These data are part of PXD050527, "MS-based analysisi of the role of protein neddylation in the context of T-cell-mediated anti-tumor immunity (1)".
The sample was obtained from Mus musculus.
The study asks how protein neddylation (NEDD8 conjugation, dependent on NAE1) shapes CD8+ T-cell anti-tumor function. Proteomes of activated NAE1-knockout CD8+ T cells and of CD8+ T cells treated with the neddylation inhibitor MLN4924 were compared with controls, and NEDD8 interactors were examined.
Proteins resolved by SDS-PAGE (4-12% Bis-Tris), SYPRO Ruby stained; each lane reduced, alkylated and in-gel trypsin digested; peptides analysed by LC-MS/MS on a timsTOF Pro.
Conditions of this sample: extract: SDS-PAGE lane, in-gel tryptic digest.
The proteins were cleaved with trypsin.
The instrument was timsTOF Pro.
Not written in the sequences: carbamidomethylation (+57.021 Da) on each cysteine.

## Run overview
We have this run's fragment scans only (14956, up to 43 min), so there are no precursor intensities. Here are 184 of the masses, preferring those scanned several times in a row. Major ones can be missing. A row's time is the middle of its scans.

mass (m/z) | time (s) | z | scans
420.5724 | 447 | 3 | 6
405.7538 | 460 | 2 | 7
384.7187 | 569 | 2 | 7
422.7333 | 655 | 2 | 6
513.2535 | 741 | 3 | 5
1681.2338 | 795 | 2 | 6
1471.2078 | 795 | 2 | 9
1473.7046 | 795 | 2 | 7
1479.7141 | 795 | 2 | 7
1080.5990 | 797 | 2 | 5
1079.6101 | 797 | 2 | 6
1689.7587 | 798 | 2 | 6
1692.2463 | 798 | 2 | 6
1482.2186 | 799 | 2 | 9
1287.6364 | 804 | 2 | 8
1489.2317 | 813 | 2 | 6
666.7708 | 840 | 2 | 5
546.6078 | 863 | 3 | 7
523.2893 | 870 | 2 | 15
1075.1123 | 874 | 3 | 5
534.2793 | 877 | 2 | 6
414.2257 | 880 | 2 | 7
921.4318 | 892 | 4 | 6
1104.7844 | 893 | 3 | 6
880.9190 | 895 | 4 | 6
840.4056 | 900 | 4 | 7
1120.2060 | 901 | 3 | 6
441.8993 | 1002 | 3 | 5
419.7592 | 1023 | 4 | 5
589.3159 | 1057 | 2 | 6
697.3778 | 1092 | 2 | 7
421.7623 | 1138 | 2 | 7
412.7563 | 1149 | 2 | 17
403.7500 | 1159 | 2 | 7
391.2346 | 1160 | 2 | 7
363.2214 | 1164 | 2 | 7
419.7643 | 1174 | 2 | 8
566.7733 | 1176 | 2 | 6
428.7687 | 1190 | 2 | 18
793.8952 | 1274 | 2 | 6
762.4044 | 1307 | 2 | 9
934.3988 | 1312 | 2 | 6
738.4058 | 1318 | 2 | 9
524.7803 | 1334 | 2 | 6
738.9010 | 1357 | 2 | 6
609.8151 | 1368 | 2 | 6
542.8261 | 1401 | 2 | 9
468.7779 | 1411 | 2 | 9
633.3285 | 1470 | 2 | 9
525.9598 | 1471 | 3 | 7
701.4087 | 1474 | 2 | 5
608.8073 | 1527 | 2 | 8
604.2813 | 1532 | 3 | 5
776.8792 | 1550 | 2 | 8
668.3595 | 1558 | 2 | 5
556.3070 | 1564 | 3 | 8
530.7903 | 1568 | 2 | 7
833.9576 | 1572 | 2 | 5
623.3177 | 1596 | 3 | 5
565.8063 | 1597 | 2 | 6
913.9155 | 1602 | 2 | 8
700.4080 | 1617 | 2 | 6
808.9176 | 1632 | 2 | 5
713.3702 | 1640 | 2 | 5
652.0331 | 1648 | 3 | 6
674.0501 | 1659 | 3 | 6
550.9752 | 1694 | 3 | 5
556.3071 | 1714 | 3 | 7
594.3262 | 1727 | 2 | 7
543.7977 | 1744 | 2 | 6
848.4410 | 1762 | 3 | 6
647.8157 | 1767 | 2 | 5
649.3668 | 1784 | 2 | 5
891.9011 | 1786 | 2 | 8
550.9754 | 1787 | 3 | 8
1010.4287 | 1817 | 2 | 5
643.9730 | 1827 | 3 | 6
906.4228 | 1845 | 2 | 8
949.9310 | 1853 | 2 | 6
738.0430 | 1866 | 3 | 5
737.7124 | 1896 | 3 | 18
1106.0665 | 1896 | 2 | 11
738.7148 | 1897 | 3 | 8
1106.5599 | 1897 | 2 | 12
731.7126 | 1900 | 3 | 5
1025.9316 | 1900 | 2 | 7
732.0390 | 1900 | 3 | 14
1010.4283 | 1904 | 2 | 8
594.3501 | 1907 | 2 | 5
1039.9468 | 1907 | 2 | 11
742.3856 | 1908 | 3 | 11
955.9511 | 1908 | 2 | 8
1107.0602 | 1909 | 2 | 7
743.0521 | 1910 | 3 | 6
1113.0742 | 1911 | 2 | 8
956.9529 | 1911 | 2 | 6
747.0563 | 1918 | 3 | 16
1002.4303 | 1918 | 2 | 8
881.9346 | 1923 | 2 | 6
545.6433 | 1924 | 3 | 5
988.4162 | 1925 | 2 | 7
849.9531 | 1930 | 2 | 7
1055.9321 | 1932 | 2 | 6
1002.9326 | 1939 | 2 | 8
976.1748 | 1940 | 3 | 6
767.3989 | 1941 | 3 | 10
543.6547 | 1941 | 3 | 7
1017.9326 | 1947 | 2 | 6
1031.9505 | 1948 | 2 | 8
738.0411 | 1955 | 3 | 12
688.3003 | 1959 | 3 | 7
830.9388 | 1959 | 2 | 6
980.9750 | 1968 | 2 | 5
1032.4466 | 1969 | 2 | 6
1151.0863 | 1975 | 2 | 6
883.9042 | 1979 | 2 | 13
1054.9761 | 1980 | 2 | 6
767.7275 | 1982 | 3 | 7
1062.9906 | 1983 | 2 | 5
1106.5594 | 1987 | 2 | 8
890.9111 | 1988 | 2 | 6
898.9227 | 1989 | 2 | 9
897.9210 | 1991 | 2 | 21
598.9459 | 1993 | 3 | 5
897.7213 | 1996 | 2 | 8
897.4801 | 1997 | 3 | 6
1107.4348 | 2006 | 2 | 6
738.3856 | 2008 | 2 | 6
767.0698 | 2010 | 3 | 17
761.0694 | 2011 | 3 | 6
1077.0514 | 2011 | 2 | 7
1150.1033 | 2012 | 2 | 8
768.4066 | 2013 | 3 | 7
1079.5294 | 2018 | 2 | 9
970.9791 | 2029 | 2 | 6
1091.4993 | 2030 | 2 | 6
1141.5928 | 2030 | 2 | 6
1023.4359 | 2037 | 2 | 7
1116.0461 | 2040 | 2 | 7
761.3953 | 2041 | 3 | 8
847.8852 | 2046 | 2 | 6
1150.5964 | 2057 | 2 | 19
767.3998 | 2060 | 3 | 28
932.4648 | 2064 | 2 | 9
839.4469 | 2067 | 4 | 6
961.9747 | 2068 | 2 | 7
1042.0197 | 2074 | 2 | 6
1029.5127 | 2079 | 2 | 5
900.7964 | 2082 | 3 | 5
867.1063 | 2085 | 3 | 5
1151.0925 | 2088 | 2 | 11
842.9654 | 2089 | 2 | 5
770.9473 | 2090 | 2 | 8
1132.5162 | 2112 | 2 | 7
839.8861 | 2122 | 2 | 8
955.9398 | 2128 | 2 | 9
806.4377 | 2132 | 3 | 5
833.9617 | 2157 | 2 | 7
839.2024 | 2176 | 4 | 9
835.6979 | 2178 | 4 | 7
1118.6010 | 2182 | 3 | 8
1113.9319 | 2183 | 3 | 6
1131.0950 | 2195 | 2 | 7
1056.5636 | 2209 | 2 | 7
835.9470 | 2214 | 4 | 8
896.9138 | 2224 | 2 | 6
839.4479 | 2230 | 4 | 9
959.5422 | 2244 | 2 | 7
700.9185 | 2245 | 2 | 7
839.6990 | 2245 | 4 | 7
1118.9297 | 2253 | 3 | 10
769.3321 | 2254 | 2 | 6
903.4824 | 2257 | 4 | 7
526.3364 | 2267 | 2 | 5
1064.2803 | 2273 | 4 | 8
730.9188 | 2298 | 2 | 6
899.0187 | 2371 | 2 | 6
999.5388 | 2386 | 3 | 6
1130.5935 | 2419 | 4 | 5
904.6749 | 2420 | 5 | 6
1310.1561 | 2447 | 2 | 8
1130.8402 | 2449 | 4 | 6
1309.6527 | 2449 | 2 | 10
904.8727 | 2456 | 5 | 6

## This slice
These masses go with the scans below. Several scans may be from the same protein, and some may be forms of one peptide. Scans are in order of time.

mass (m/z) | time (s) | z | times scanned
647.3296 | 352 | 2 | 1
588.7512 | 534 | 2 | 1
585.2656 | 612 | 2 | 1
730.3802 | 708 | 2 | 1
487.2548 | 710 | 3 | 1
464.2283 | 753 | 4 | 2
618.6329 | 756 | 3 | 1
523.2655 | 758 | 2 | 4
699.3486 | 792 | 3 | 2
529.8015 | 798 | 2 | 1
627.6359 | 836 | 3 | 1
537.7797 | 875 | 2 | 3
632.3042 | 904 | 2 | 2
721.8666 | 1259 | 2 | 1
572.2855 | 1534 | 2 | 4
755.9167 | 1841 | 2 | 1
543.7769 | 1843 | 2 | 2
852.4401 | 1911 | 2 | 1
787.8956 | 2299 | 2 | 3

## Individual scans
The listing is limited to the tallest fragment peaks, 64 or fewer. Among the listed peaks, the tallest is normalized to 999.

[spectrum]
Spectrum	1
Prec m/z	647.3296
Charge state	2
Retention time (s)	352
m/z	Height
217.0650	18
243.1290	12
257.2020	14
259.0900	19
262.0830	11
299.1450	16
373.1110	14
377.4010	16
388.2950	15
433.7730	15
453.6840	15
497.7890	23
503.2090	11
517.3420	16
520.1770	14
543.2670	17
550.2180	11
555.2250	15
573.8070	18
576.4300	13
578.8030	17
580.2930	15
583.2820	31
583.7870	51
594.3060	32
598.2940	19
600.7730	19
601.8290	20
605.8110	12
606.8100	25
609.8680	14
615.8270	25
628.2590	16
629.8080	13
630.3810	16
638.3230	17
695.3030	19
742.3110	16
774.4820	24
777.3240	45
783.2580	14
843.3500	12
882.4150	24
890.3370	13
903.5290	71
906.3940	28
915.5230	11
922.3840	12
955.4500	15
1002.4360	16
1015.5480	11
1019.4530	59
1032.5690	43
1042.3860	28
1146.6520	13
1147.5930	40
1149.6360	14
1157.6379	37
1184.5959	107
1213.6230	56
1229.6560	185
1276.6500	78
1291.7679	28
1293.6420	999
Peaks accounted for: y3 = 388.30, y4 = 517.34, y6 = 774.48, y7 = 903.53, y8 = 1032.57, y9²⁺ = 573.81, b2 = 262.08, b4 = 520.18, b6 = 777.32, b7²⁺ = 453.68, b8 = 1019.45, y2-H2O = 257.20, y8-NH3 = 1015.55, b8-CH4SO = 955.45, b8-NH3 = 1002.44, parent-H2O²⁺ = 638.32, parent = 1293.64
Peptide call: M[+15.9949]NEEKEELKK (probable, 90%)

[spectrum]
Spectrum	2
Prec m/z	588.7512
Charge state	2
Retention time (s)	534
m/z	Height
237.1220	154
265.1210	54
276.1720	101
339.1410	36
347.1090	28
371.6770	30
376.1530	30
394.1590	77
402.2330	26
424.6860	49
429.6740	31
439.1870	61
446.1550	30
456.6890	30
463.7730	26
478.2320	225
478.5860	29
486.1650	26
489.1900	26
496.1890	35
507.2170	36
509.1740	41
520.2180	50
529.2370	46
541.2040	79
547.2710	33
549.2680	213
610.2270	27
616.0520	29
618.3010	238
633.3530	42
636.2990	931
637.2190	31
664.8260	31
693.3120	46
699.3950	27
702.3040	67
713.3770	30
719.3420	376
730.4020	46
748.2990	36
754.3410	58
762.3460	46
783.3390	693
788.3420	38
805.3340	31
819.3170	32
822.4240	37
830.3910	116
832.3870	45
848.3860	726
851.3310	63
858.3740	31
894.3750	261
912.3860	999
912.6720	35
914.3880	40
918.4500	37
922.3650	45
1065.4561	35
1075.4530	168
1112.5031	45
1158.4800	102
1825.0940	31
Peaks accounted for: y2 = 276.17, y4 = 478.23, y5 = 549.27, y6 = 636.30, y7 = 783.34, y8 = 912.39, y8²⁺ = 456.69, y9 = 1075.45, b2 = 265.12, b3 = 394.16, b4 = 541.20, y6-H2O = 618.30, y7-CH4SO = 719.34, y8-CH4SO = 848.39, y8-H2O = 894.38, b3-H2O = 376.15, b5-H2O = 610.23, a2 = 237.12
Peptide call: TYEM[+15.9949]SASDTR (secure, 99%)

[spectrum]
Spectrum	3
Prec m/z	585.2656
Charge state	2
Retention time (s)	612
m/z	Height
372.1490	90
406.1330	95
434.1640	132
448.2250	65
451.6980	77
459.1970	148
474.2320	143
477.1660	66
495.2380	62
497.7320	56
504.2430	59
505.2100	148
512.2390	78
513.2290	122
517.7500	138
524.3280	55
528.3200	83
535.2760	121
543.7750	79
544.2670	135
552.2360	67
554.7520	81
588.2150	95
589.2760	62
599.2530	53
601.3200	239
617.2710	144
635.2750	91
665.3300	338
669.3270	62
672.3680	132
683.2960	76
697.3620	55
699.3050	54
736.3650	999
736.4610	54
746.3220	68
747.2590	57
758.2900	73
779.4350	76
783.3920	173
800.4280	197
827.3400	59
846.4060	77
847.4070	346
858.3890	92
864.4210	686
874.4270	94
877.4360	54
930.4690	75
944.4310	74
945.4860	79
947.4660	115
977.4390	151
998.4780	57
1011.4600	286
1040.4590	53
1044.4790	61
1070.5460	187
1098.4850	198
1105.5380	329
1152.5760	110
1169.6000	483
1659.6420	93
Peaks accounted for: y5 = 665.33, y6 = 736.37, y7 = 864.42, y8 = 1011.46, y9 = 1098.49, b4 = 434.16, b5 = 505.21, y7-H2O = 846.41, y7-NH3 = 847.41, int. EM[+15.9949]E = 406.13, int. AEM[+15.9949]E = 477.17
Peptide call: ASM[+15.9949]QAEM[+15.9949]ELK (secure, 99%)

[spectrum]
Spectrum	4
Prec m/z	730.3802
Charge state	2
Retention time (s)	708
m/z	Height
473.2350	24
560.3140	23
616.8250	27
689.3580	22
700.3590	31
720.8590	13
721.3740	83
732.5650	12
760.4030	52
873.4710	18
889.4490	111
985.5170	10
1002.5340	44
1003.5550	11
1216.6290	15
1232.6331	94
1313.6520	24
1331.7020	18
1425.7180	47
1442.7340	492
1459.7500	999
Peaks accounted for: y5 = 689.36, y6 = 760.40, y7 = 889.45, y8 = 1002.53, y10 = 1232.63, y10²⁺ = 616.83, y11 = 1331.70, b6 = 700.36, b11 = 1313.65, y8-NH3 = 985.52, parent-H2O²⁺ = 721.37, parent = 1459.75
Peptide call: QVTELEAEREQK (secure, 99%)

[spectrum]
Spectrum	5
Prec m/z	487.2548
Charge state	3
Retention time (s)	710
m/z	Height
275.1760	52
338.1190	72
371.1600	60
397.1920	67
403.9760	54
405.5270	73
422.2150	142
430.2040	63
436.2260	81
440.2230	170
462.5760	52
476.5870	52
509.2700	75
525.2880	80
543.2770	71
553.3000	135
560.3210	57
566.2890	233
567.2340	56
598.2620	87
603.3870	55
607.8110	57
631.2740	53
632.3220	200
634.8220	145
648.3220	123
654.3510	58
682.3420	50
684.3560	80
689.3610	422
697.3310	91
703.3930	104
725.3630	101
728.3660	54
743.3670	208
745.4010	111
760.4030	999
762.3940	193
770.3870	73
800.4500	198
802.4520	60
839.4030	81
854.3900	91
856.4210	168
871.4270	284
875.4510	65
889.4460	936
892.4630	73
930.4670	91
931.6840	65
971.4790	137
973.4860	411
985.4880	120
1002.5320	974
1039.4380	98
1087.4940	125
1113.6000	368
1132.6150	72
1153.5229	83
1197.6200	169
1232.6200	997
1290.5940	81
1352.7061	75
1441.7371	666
Same neutral mass as scan 4, at another charge and at about the same time. The peaks in common include that scan's y5, y6, y7, y8 and y10.
Peaks accounted for: y2 = 275.18, y4 = 560.32, y5 = 689.36, y6 = 760.40, y7 = 889.45, y8 = 1002.53, y9²⁺ = 566.29, y10 = 1232.62, y6-NH3 = 743.37, y7-H2O = 871.43, y7-H2O²⁺ = 436.23, y10-H2O²⁺ = 607.81, b4-H2O = 440.22, b5-H2O = 553.30, b6-H2O = 682.34, b11-H2O²⁺ = 648.32
Peptide call: QVTELEAEREQK (secure, 99%)

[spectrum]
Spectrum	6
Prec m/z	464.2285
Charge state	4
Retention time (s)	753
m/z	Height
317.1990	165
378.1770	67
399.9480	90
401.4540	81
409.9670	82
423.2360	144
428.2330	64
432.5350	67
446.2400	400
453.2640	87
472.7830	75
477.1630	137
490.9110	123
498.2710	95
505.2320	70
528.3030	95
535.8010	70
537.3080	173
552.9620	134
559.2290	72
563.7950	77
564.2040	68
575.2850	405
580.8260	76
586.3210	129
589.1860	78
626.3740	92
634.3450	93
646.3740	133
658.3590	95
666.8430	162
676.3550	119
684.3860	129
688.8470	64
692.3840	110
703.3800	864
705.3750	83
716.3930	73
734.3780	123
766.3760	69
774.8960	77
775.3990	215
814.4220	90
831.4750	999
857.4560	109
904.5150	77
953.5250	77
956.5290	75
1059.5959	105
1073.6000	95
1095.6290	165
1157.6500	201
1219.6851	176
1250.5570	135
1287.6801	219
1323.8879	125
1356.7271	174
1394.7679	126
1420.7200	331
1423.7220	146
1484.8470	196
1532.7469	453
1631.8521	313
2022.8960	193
Peaks accounted for: y3 = 317.20, y4 = 446.24, y5 = 575.29, y6 = 703.38, y7 = 831.48, y8²⁺ = 472.78, y9 = 1073.60, y9²⁺ = 537.31, y12 = 1420.72, y13²⁺ = 774.90, y4-H2O = 428.23, y9-H2O²⁺ = 528.30, y11-NH3²⁺ = 666.84, y12-CH4SO = 1356.73, y13-NH3²⁺ = 766.38
Peptide call: ASM[+15.9949]QAEM[+15.9949]ELKKEEAAR (secure, 99%)

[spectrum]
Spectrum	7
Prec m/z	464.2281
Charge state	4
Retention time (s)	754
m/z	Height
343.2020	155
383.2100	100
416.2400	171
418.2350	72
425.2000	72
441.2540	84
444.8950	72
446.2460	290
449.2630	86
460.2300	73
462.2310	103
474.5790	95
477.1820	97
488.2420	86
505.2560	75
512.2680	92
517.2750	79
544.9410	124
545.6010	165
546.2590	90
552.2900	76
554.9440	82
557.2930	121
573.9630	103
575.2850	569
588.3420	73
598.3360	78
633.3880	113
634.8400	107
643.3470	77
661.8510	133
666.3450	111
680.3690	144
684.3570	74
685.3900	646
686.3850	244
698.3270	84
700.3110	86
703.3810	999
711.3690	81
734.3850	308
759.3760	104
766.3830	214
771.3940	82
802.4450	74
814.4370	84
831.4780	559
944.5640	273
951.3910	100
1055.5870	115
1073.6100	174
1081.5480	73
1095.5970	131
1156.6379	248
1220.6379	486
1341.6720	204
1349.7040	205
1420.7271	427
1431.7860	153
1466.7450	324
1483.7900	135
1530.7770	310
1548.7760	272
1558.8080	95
Same precursor as scan 6 and at about the same time. Recurring here: scan 6's y5, y6, y7, y9 and y12.
Peaks accounted for: y5 = 575.29, y6 = 703.38, y7 = 831.48, y7²⁺ = 416.24, y8 = 944.56, y9 = 1073.61, y10 = 1220.64, y12 = 1420.73, y13 = 1548.78, y9-H2O = 1055.59, y10-CH4SO = 1156.64, y11-H2O²⁺ = 666.35, y13-H2O = 1530.78, y13-NH3²⁺ = 766.38
Peptide call: ASM[+15.9949]QAEM[+15.9949]ELKKEEAAR (secure, 99%)

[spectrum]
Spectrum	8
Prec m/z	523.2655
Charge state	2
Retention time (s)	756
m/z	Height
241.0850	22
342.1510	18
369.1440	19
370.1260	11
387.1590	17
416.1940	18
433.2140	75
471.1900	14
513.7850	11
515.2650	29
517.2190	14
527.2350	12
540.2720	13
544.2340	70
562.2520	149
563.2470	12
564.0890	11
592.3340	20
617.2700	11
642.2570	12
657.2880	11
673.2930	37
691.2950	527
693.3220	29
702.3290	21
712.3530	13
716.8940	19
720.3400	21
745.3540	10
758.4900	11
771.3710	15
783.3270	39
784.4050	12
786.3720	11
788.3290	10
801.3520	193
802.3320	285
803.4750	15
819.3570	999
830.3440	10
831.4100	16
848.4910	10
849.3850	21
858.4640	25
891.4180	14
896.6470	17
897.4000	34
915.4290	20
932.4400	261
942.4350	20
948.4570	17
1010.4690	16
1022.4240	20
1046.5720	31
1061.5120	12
Peaks accounted for: y4 = 562.25, y5 = 691.30, y6 = 819.36, y7 = 932.44, y4-H2O = 544.23, y6-H2O = 801.35, y6-NH3 = 802.33
Peptide call: LLQEEEER (secure, 99%)

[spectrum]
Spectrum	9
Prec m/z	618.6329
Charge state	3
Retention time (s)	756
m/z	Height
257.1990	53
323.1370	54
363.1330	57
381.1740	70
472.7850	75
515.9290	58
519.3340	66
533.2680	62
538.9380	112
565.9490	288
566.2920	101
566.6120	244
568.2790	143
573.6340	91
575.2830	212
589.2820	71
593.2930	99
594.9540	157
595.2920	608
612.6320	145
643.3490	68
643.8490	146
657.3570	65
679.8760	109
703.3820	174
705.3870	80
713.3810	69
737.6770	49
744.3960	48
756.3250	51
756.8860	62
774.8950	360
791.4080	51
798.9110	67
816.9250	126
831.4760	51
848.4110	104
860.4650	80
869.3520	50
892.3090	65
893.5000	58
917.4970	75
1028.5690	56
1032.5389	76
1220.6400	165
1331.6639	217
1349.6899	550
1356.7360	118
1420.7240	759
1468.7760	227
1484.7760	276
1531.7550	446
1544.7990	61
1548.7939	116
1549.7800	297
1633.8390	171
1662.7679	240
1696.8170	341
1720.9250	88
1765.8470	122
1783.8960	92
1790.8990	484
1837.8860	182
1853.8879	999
Same neutral mass as scan 7, at another charge and at about the same time. Shared peaks include scan 7's y5, y6, y7, y10, y12 and y13.
Peaks accounted for: y5 = 575.28, y6 = 703.38, y7 = 831.48, y8²⁺ = 472.79, y10 = 1220.64, y11 = 1349.69, y12 = 1420.72, y13 = 1548.79, y13²⁺ = 774.90, y14²⁺ = 848.41, y14³⁺ = 565.95, y15³⁺ = 594.95, y11-H2O = 1331.66, y13-CH4SO = 1484.78, y13-NH3 = 1531.76, parent-H2O³⁺ = 612.63, parent = 1853.89
Peptide call: ASM[+15.9949]QAEM[+15.9949]ELKKEEAAR (secure, 99%)

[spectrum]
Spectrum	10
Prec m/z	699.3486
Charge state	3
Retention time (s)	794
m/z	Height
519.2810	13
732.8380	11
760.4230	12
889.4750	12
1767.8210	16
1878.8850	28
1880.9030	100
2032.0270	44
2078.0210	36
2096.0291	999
Peaks accounted for: y5 = 519.28, y7 = 760.42, y8 = 889.48, y15 = 1767.82, y16 = 1880.90, b12²⁺ = 732.84, b16 = 1878.89, parent = 2096.03
Peptide call: SKIEM[+15.9949]EETDKEQLTAEAK (probable, 90%)

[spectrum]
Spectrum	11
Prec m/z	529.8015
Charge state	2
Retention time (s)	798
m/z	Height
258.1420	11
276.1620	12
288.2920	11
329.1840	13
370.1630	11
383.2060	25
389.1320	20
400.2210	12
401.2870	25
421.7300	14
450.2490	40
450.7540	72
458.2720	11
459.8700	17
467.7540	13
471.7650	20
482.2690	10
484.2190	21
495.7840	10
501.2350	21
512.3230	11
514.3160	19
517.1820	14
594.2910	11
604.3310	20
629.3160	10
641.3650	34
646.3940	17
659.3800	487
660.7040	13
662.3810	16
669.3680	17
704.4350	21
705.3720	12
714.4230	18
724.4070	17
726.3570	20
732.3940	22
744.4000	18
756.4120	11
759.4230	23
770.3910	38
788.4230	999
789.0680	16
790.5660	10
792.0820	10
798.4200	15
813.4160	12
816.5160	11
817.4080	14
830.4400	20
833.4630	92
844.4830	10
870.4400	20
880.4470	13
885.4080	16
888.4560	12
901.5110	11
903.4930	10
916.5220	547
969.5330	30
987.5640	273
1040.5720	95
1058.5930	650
Peaks accounted for: y3 = 401.29, y5 = 659.38, y6 = 788.42, y7 = 916.52, y8 = 987.56, b4 = 400.22, y4-H2O = 512.32, y5-H2O = 641.37, y7-NH3²⁺ = 450.25, y8-H2O = 969.53, parent = 1058.59, int. AKE = 329.18
Peptide call: AAKEEELLR (secure, 98%)

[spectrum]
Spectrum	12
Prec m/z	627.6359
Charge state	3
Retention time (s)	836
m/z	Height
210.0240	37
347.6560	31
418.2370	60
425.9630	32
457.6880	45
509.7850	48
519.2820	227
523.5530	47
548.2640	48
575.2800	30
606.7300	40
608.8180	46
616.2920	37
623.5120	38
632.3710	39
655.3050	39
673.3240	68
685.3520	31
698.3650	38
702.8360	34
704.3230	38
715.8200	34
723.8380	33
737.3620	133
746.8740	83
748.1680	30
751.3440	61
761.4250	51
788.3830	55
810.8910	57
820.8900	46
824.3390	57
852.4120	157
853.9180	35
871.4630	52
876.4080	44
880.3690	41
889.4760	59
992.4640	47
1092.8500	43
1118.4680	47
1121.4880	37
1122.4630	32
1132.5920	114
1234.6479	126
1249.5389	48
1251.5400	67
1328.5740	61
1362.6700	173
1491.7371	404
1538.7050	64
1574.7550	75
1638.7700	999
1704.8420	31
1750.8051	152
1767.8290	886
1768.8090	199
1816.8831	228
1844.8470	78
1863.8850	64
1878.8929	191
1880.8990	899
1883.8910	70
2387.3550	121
Relative to scan 10, the neutral mass is about 215.14 Da lighter. Shared peaks include scan 10's y5, y8 and y15.
Peaks accounted for: y4 = 418.24, y5 = 519.28, y6 = 632.37, y8 = 889.48, y10 = 1132.59, y12 = 1362.67, y13 = 1491.74, y14 = 1638.77, y15 = 1767.83, b9 = 1121.49, b10 = 1249.54, y8-H2O = 871.46, y11-NH3²⁺ = 608.82, y12-NH3²⁺ = 673.32, y13-H2O²⁺ = 737.36, y14-H2O²⁺ = 810.89, y15-NH3 = 1750.81, b12-NH3²⁺ = 723.84, parent = 1880.90
Peptide call: IEM[+15.9949]EETDKEQLTAEAK (secure, 99%)

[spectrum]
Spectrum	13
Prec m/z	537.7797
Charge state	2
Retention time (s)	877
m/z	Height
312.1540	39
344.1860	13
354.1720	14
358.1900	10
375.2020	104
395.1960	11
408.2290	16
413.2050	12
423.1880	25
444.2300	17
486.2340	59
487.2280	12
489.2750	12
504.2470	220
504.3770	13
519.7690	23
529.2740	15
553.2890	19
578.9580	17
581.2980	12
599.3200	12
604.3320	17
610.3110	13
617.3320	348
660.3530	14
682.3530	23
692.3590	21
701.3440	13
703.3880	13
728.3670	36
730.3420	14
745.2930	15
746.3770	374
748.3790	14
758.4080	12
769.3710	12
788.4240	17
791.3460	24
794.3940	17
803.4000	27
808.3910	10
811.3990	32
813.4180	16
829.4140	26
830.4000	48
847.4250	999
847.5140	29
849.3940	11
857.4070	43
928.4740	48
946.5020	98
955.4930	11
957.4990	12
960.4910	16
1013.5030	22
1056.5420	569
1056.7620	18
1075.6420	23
Relative to scan 5, this peptide measures about 385.20 Da lighter. Moved by the same mass: that scan's y6 to 375.20 (y3 here), y7 to 504.25 (y4 here), y8 to 617.33 (y5 here), y10 to 847.43 (y7 here).
Peaks accounted for: y3 = 375.20, y4 = 504.25, y5 = 617.33, y6 = 746.38, y7 = 847.43, y8 = 946.50, y4-H2O = 486.23, y5-H2O = 599.32, y6-H2O = 728.37, y7-H2O = 829.41, y7-NH3 = 830.40, b6-H2O = 682.35, int. TEL = 344.19
Peptide call: QVTELEAER (secure, 99%)

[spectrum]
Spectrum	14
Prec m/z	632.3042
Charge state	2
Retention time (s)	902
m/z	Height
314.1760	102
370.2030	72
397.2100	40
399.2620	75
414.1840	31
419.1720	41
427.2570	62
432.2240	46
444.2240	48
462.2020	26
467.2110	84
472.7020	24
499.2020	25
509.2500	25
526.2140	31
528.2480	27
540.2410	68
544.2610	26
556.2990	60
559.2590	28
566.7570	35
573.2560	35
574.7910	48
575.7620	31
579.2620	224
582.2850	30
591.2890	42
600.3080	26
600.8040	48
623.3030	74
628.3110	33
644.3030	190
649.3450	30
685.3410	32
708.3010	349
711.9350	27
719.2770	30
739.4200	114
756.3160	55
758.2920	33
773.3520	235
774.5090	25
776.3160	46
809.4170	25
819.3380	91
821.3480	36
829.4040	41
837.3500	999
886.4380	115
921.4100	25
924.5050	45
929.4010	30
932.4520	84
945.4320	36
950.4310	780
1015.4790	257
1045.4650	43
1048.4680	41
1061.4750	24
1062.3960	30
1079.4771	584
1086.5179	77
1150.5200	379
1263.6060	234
Peaks accounted for: y3 = 432.22, y4 = 579.26, y5 = 708.30, y6 = 837.35, y6²⁺ = 419.17, y7 = 950.43, y8 = 1079.48, y8²⁺ = 540.24, y9 = 1150.52, y9²⁺ = 575.76, b3 = 314.18, b4 = 427.26, b5 = 556.30, b6 = 685.34, y5-CH4SO = 644.30, y6-CH4SO = 773.35, y6-H2O = 819.34, y7-CH4SO = 886.44, y7-NH3²⁺ = 467.21, y8-CH4SO = 1015.48, y8-H2O = 1061.48, y9-CH4SO = 1086.52, y9-H2O²⁺ = 566.76, a4 = 399.26, parent-CH4SO²⁺ = 600.31, parent-H2O²⁺ = 623.30, parent = 1263.61
Peptide call: IAELEEM[+15.9949]QER (secure, 99%)

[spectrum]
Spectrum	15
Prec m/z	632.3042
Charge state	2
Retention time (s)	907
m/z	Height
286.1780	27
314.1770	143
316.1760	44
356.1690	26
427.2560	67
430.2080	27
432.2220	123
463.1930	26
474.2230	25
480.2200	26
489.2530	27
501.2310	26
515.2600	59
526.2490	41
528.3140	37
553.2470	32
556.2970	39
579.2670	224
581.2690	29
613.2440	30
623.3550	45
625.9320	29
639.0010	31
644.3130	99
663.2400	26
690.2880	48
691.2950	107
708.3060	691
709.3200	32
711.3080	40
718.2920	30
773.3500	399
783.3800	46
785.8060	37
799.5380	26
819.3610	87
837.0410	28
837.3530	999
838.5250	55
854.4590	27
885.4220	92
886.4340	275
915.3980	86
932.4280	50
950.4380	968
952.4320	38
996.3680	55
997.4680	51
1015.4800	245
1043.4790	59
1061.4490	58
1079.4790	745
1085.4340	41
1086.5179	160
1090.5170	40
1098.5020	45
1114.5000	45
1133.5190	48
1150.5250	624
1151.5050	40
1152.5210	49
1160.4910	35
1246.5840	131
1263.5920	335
Same precursor as scan 14 and at about the same time. The peaks in common include scan 14's b5, y3, y4, y5, y6, y7, y8 and y9.
Peaks accounted for: y3 = 432.22, y4 = 579.27, y5 = 708.31, y6 = 837.35, y7 = 950.44, y8 = 1079.48, y9 = 1150.53, b3 = 314.18, b4 = 427.26, b5 = 556.30, y4-CH4SO = 515.26, y5-H2O = 690.29, y6-CH4SO = 773.35, y7-CH4SO = 886.43, y7-H2O = 932.43, y8-CH4SO = 1015.48, y8-H2O = 1061.45, y9-CH4SO = 1086.52, a3 = 286.18
Peptide call: IAELEEM[+15.9949]QER (secure, 99%)

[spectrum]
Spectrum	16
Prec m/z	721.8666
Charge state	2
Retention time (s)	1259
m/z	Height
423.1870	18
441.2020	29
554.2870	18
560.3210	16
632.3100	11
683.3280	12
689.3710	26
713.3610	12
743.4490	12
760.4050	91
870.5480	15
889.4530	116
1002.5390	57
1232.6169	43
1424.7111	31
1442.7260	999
Against scan 5, the neutral mass is about 17.02 Da lighter. The peaks in common include that scan's y4, y5, y6, y7, y8 and y10.
Peaks accounted for: y4 = 560.32, y5 = 689.37, y6 = 760.41, y7 = 889.45, y8 = 1002.54, y10 = 1232.62, b4 = 441.20, b5 = 554.29, b6 = 683.33, b4-H2O = 423.19, parent-NH3²⁺ = 713.36, parent = 1442.73
Peptide call: [-17.0265]-QVTELEAEREQK (secure, 99%)

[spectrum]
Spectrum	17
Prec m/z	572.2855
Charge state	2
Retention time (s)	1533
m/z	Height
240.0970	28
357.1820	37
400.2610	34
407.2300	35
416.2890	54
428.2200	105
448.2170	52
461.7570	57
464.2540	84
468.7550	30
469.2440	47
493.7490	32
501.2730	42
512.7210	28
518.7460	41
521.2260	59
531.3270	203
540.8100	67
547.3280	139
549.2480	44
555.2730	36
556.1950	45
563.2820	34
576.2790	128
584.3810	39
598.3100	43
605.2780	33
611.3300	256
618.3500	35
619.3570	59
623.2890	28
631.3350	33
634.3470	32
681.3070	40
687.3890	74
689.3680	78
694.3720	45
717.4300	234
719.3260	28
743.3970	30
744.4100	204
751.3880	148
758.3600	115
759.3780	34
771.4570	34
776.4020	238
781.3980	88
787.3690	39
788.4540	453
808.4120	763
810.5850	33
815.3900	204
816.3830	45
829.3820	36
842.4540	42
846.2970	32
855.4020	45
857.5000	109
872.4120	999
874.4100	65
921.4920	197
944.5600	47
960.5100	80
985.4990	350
Peaks accounted for: y4 = 464.25, y5 = 611.33, y6 = 758.36, y7 = 815.39, y8 = 872.41, y9 = 985.50, y4-CH4SO = 400.26, y5-CH4SO = 547.33, y6-CH4SO = 694.37, y7-CH4SO = 751.39, y8-CH4SO = 808.41, y9-CH4SO = 921.49, b6-CH4SO = 469.24, b8-H2O = 719.33, parent-H2O²⁺ = 563.28
Peptide call: GTLGGM[+15.9949]FGM[+15.9949]LK (secure, 99%)

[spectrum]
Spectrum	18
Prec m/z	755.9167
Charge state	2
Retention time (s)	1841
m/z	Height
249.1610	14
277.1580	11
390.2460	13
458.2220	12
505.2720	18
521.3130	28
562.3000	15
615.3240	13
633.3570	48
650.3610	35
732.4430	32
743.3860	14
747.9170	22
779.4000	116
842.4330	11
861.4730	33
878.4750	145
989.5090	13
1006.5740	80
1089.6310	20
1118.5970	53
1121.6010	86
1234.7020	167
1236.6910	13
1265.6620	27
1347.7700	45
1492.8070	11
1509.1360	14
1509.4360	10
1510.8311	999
Peaks accounted for: y5 = 521.31, y6 = 650.36, y7 = 779.40, y8 = 878.48, y9 = 1006.57, y10 = 1121.60, y11 = 1234.70, y12 = 1347.77, b2 = 277.16, b3 = 390.25, b4 = 505.27, b6 = 732.44, b7 = 861.47, b10 = 1118.60, b11 = 1265.66, a2 = 249.16, parent = 1510.83
Peptide call: YILDKVEEGAFVK (secure, 99%)

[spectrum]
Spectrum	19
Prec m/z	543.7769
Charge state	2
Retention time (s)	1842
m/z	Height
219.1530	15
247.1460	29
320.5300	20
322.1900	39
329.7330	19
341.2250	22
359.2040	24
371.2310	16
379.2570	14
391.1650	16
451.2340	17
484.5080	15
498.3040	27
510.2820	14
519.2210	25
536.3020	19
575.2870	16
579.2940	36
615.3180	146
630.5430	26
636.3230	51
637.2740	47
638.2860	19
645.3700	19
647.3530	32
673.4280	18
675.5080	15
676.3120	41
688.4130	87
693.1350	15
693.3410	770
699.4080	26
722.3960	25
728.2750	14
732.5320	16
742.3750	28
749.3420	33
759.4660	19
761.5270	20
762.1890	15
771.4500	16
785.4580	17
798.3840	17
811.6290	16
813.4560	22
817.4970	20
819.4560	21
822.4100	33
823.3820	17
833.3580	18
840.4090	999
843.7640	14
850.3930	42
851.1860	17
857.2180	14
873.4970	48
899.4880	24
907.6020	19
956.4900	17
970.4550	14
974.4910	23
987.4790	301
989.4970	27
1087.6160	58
Peaks accounted for: y2 = 322.19, y4 = 579.29, y6 = 693.34, y7 = 840.41, y8 = 987.48, b2 = 247.15, b4 = 451.23, b6 = 636.32, y6-NH3 = 676.31, y7-H2O = 822.41, y7-NH3 = 823.38, y8-NH3 = 970.46, a2 = 219.15
Peptide call: VFFGGQEFR (secure, 99%)

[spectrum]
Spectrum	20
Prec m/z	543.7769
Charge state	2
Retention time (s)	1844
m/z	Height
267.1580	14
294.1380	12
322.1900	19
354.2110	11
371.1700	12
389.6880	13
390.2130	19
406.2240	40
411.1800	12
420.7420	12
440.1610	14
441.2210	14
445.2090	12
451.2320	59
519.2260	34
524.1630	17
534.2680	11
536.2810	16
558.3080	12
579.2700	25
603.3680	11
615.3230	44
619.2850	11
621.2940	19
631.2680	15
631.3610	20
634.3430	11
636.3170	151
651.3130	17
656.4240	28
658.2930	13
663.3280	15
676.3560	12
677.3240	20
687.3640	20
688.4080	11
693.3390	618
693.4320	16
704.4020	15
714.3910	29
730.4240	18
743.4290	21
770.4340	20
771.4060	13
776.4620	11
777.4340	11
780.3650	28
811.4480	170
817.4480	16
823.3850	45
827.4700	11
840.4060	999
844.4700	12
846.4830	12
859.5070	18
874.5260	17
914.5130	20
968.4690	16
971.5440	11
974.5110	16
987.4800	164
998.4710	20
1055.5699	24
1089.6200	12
Same precursor as scan 19 and at about the same time. Recurring here: scan 19's b4, b6, y2, y6, y7 and y8.
Peaks accounted for: y2 = 322.19, y6 = 693.34, y7 = 840.41, y8 = 987.48, b4 = 451.23, b6 = 636.32, y7-NH3 = 823.39, b6-NH3 = 619.29
Peptide call: VFFGGQEFR (secure, 99%)

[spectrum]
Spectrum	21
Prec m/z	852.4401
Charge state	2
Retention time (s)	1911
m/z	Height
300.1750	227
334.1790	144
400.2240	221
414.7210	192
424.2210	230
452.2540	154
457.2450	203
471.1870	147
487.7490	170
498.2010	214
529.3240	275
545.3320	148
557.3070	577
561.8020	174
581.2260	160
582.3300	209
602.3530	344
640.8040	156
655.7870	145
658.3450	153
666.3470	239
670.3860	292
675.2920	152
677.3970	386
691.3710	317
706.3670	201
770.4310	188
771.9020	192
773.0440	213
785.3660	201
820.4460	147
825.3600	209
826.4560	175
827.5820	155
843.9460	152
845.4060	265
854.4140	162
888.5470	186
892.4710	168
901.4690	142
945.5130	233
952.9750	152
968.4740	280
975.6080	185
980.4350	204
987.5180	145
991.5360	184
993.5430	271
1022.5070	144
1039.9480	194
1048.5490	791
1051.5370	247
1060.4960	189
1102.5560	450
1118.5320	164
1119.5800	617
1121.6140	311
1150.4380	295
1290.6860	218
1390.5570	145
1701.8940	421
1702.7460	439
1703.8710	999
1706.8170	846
Peaks accounted for: y5 = 545.33, y6 = 602.35, y10 = 1048.55, y11 = 1119.58, y9-H2O = 901.47, y11-NH3 = 1102.56, y16-NH3²⁺ = 771.90, parent-CH4SO²⁺ = 820.45, parent = 1703.87
Peptide call: SGAAQGLAEVM[+15.9949]AGLGVEK (uncertain, 50%)

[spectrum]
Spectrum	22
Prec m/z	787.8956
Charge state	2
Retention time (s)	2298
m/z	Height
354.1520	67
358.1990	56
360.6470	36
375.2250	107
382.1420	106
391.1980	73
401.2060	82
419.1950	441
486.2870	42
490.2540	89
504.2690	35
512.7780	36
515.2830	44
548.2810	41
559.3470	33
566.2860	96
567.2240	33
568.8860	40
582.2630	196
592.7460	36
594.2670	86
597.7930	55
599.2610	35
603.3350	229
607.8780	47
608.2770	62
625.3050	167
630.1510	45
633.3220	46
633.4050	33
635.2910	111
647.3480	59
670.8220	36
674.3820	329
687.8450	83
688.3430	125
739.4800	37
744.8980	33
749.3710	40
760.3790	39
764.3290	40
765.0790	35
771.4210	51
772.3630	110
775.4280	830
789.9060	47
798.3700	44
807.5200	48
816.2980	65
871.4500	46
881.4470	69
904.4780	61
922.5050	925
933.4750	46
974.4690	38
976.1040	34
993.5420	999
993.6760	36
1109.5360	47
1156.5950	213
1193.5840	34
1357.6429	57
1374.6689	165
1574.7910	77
Peaks accounted for: y3 = 375.23, y4 = 490.25, y5 = 603.34, y6 = 674.38, y7 = 775.43, y8 = 922.51, y9 = 993.54, y10 = 1156.60, y11 = 1374.67, y11²⁺ = 687.85, b3 = 419.20, b4 = 582.26, y3-NH3 = 358.20, y8-H2O = 904.48, y11-NH3 = 1357.64, b5-H2O = 635.29, a3 = 391.20, parent = 1574.79, int. W[+31.9898]Y = 382.14, int. TALD = 401.21, y11²⁺ iso1 = 688.34
Peptide call: SIW[+31.9898]YAFTALDVEK (probable, 90%)

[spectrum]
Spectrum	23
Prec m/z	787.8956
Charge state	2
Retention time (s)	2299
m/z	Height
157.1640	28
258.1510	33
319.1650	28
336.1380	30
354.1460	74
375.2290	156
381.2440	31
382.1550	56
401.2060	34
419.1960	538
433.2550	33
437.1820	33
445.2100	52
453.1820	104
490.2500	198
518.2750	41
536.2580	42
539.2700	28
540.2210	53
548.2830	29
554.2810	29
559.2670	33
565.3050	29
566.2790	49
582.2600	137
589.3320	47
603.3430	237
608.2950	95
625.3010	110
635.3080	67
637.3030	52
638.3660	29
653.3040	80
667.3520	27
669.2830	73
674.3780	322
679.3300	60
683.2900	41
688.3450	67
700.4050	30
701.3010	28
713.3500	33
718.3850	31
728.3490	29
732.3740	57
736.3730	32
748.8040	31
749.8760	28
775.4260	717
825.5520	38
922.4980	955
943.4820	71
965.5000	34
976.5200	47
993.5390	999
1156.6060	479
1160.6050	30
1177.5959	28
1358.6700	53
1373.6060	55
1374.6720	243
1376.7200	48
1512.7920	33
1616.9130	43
The same precursor as scan 22 and at about the same time. Recurring here: that scan's y4, y5, y6, y7, y8, y9, y10 and y11.
Peaks accounted for: y3 = 375.23, y4 = 490.25, y5 = 603.34, y6 = 674.38, y7 = 775.43, y8 = 922.50, y9 = 993.54, y10 = 1156.61, y11 = 1374.67, b3 = 419.20, b4 = 582.26, b5 = 653.30, y2-H2O = 258.15, y9-NH3 = 976.52, y11-NH3²⁺ = 679.33, a5 = 625.30, int. TALD = 401.21, int. W[+31.9898]YA = 453.18
Peptide call: SIW[+31.9898]YAFTALDVEK (probable, 90%)

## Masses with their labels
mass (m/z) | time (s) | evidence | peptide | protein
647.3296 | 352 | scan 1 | M[+15.9949]NEEKEELKK | Tnip1
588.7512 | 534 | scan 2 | TYEM[+15.9949]SASDTR | Def6
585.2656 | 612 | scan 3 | ASM[+15.9949]QAEM[+15.9949]ELK | Def6
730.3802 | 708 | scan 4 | QVTELEAEREQK | Tnip1
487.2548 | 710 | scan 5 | QVTELEAEREQK | Tnip1
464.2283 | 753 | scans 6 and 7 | ASM[+15.9949]QAEM[+15.9949]ELKKEEAAR | Def6
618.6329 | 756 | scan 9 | ASM[+15.9949]QAEM[+15.9949]ELKKEEAAR | Def6
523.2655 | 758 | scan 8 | LLQEEEER | Def6
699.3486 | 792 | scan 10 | SKIEM[+15.9949]EETDKEQLTAEAK | Tnip1
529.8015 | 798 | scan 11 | AAKEEELLR | Def6
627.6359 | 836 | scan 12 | IEM[+15.9949]EETDKEQLTAEAK | Tnip1
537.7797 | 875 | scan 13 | QVTELEAER | Tnip1
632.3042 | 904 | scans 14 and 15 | IAELEEM[+15.9949]QER | Def6
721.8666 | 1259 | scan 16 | [-17.0265]-QVTELEAEREQK | Tnip1
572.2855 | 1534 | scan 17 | GTLGGM[+15.9949]FGM[+15.9949]LK | Srpra
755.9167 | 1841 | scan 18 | YILDKVEEGAFVK | Def6
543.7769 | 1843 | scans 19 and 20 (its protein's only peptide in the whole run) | VFFGGQEFR | Prf1 (rests on one peptide)
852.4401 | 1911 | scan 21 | SGAAQGLAEVM[+15.9949]AGLGVEK (uncertain) | Gcn1, if the peptide is right
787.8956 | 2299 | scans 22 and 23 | SIW[+31.9898]YAFTALDVEK | Def6

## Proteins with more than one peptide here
- Scans 1, 4, 5, 10, 12, 13 and 16: 5 peptides of TNFAIP3-interacting protein 1 (Tnip1, Q9WUU8). These scans cover residues 361-372, 385-402 and 496-505 of its 647 residues.
- Scans 2, 3, 6, 7, 8, 9, 11, 14, 15, 18, 22 and 23: 8 peptides of Differentially expressed in FDCP 6 (Def6, Q8C2K1). These scans cover residues 10-22, 75-87, 289-298, 341-349, 377-384, 408-423 and 428-437 of its 630 residues.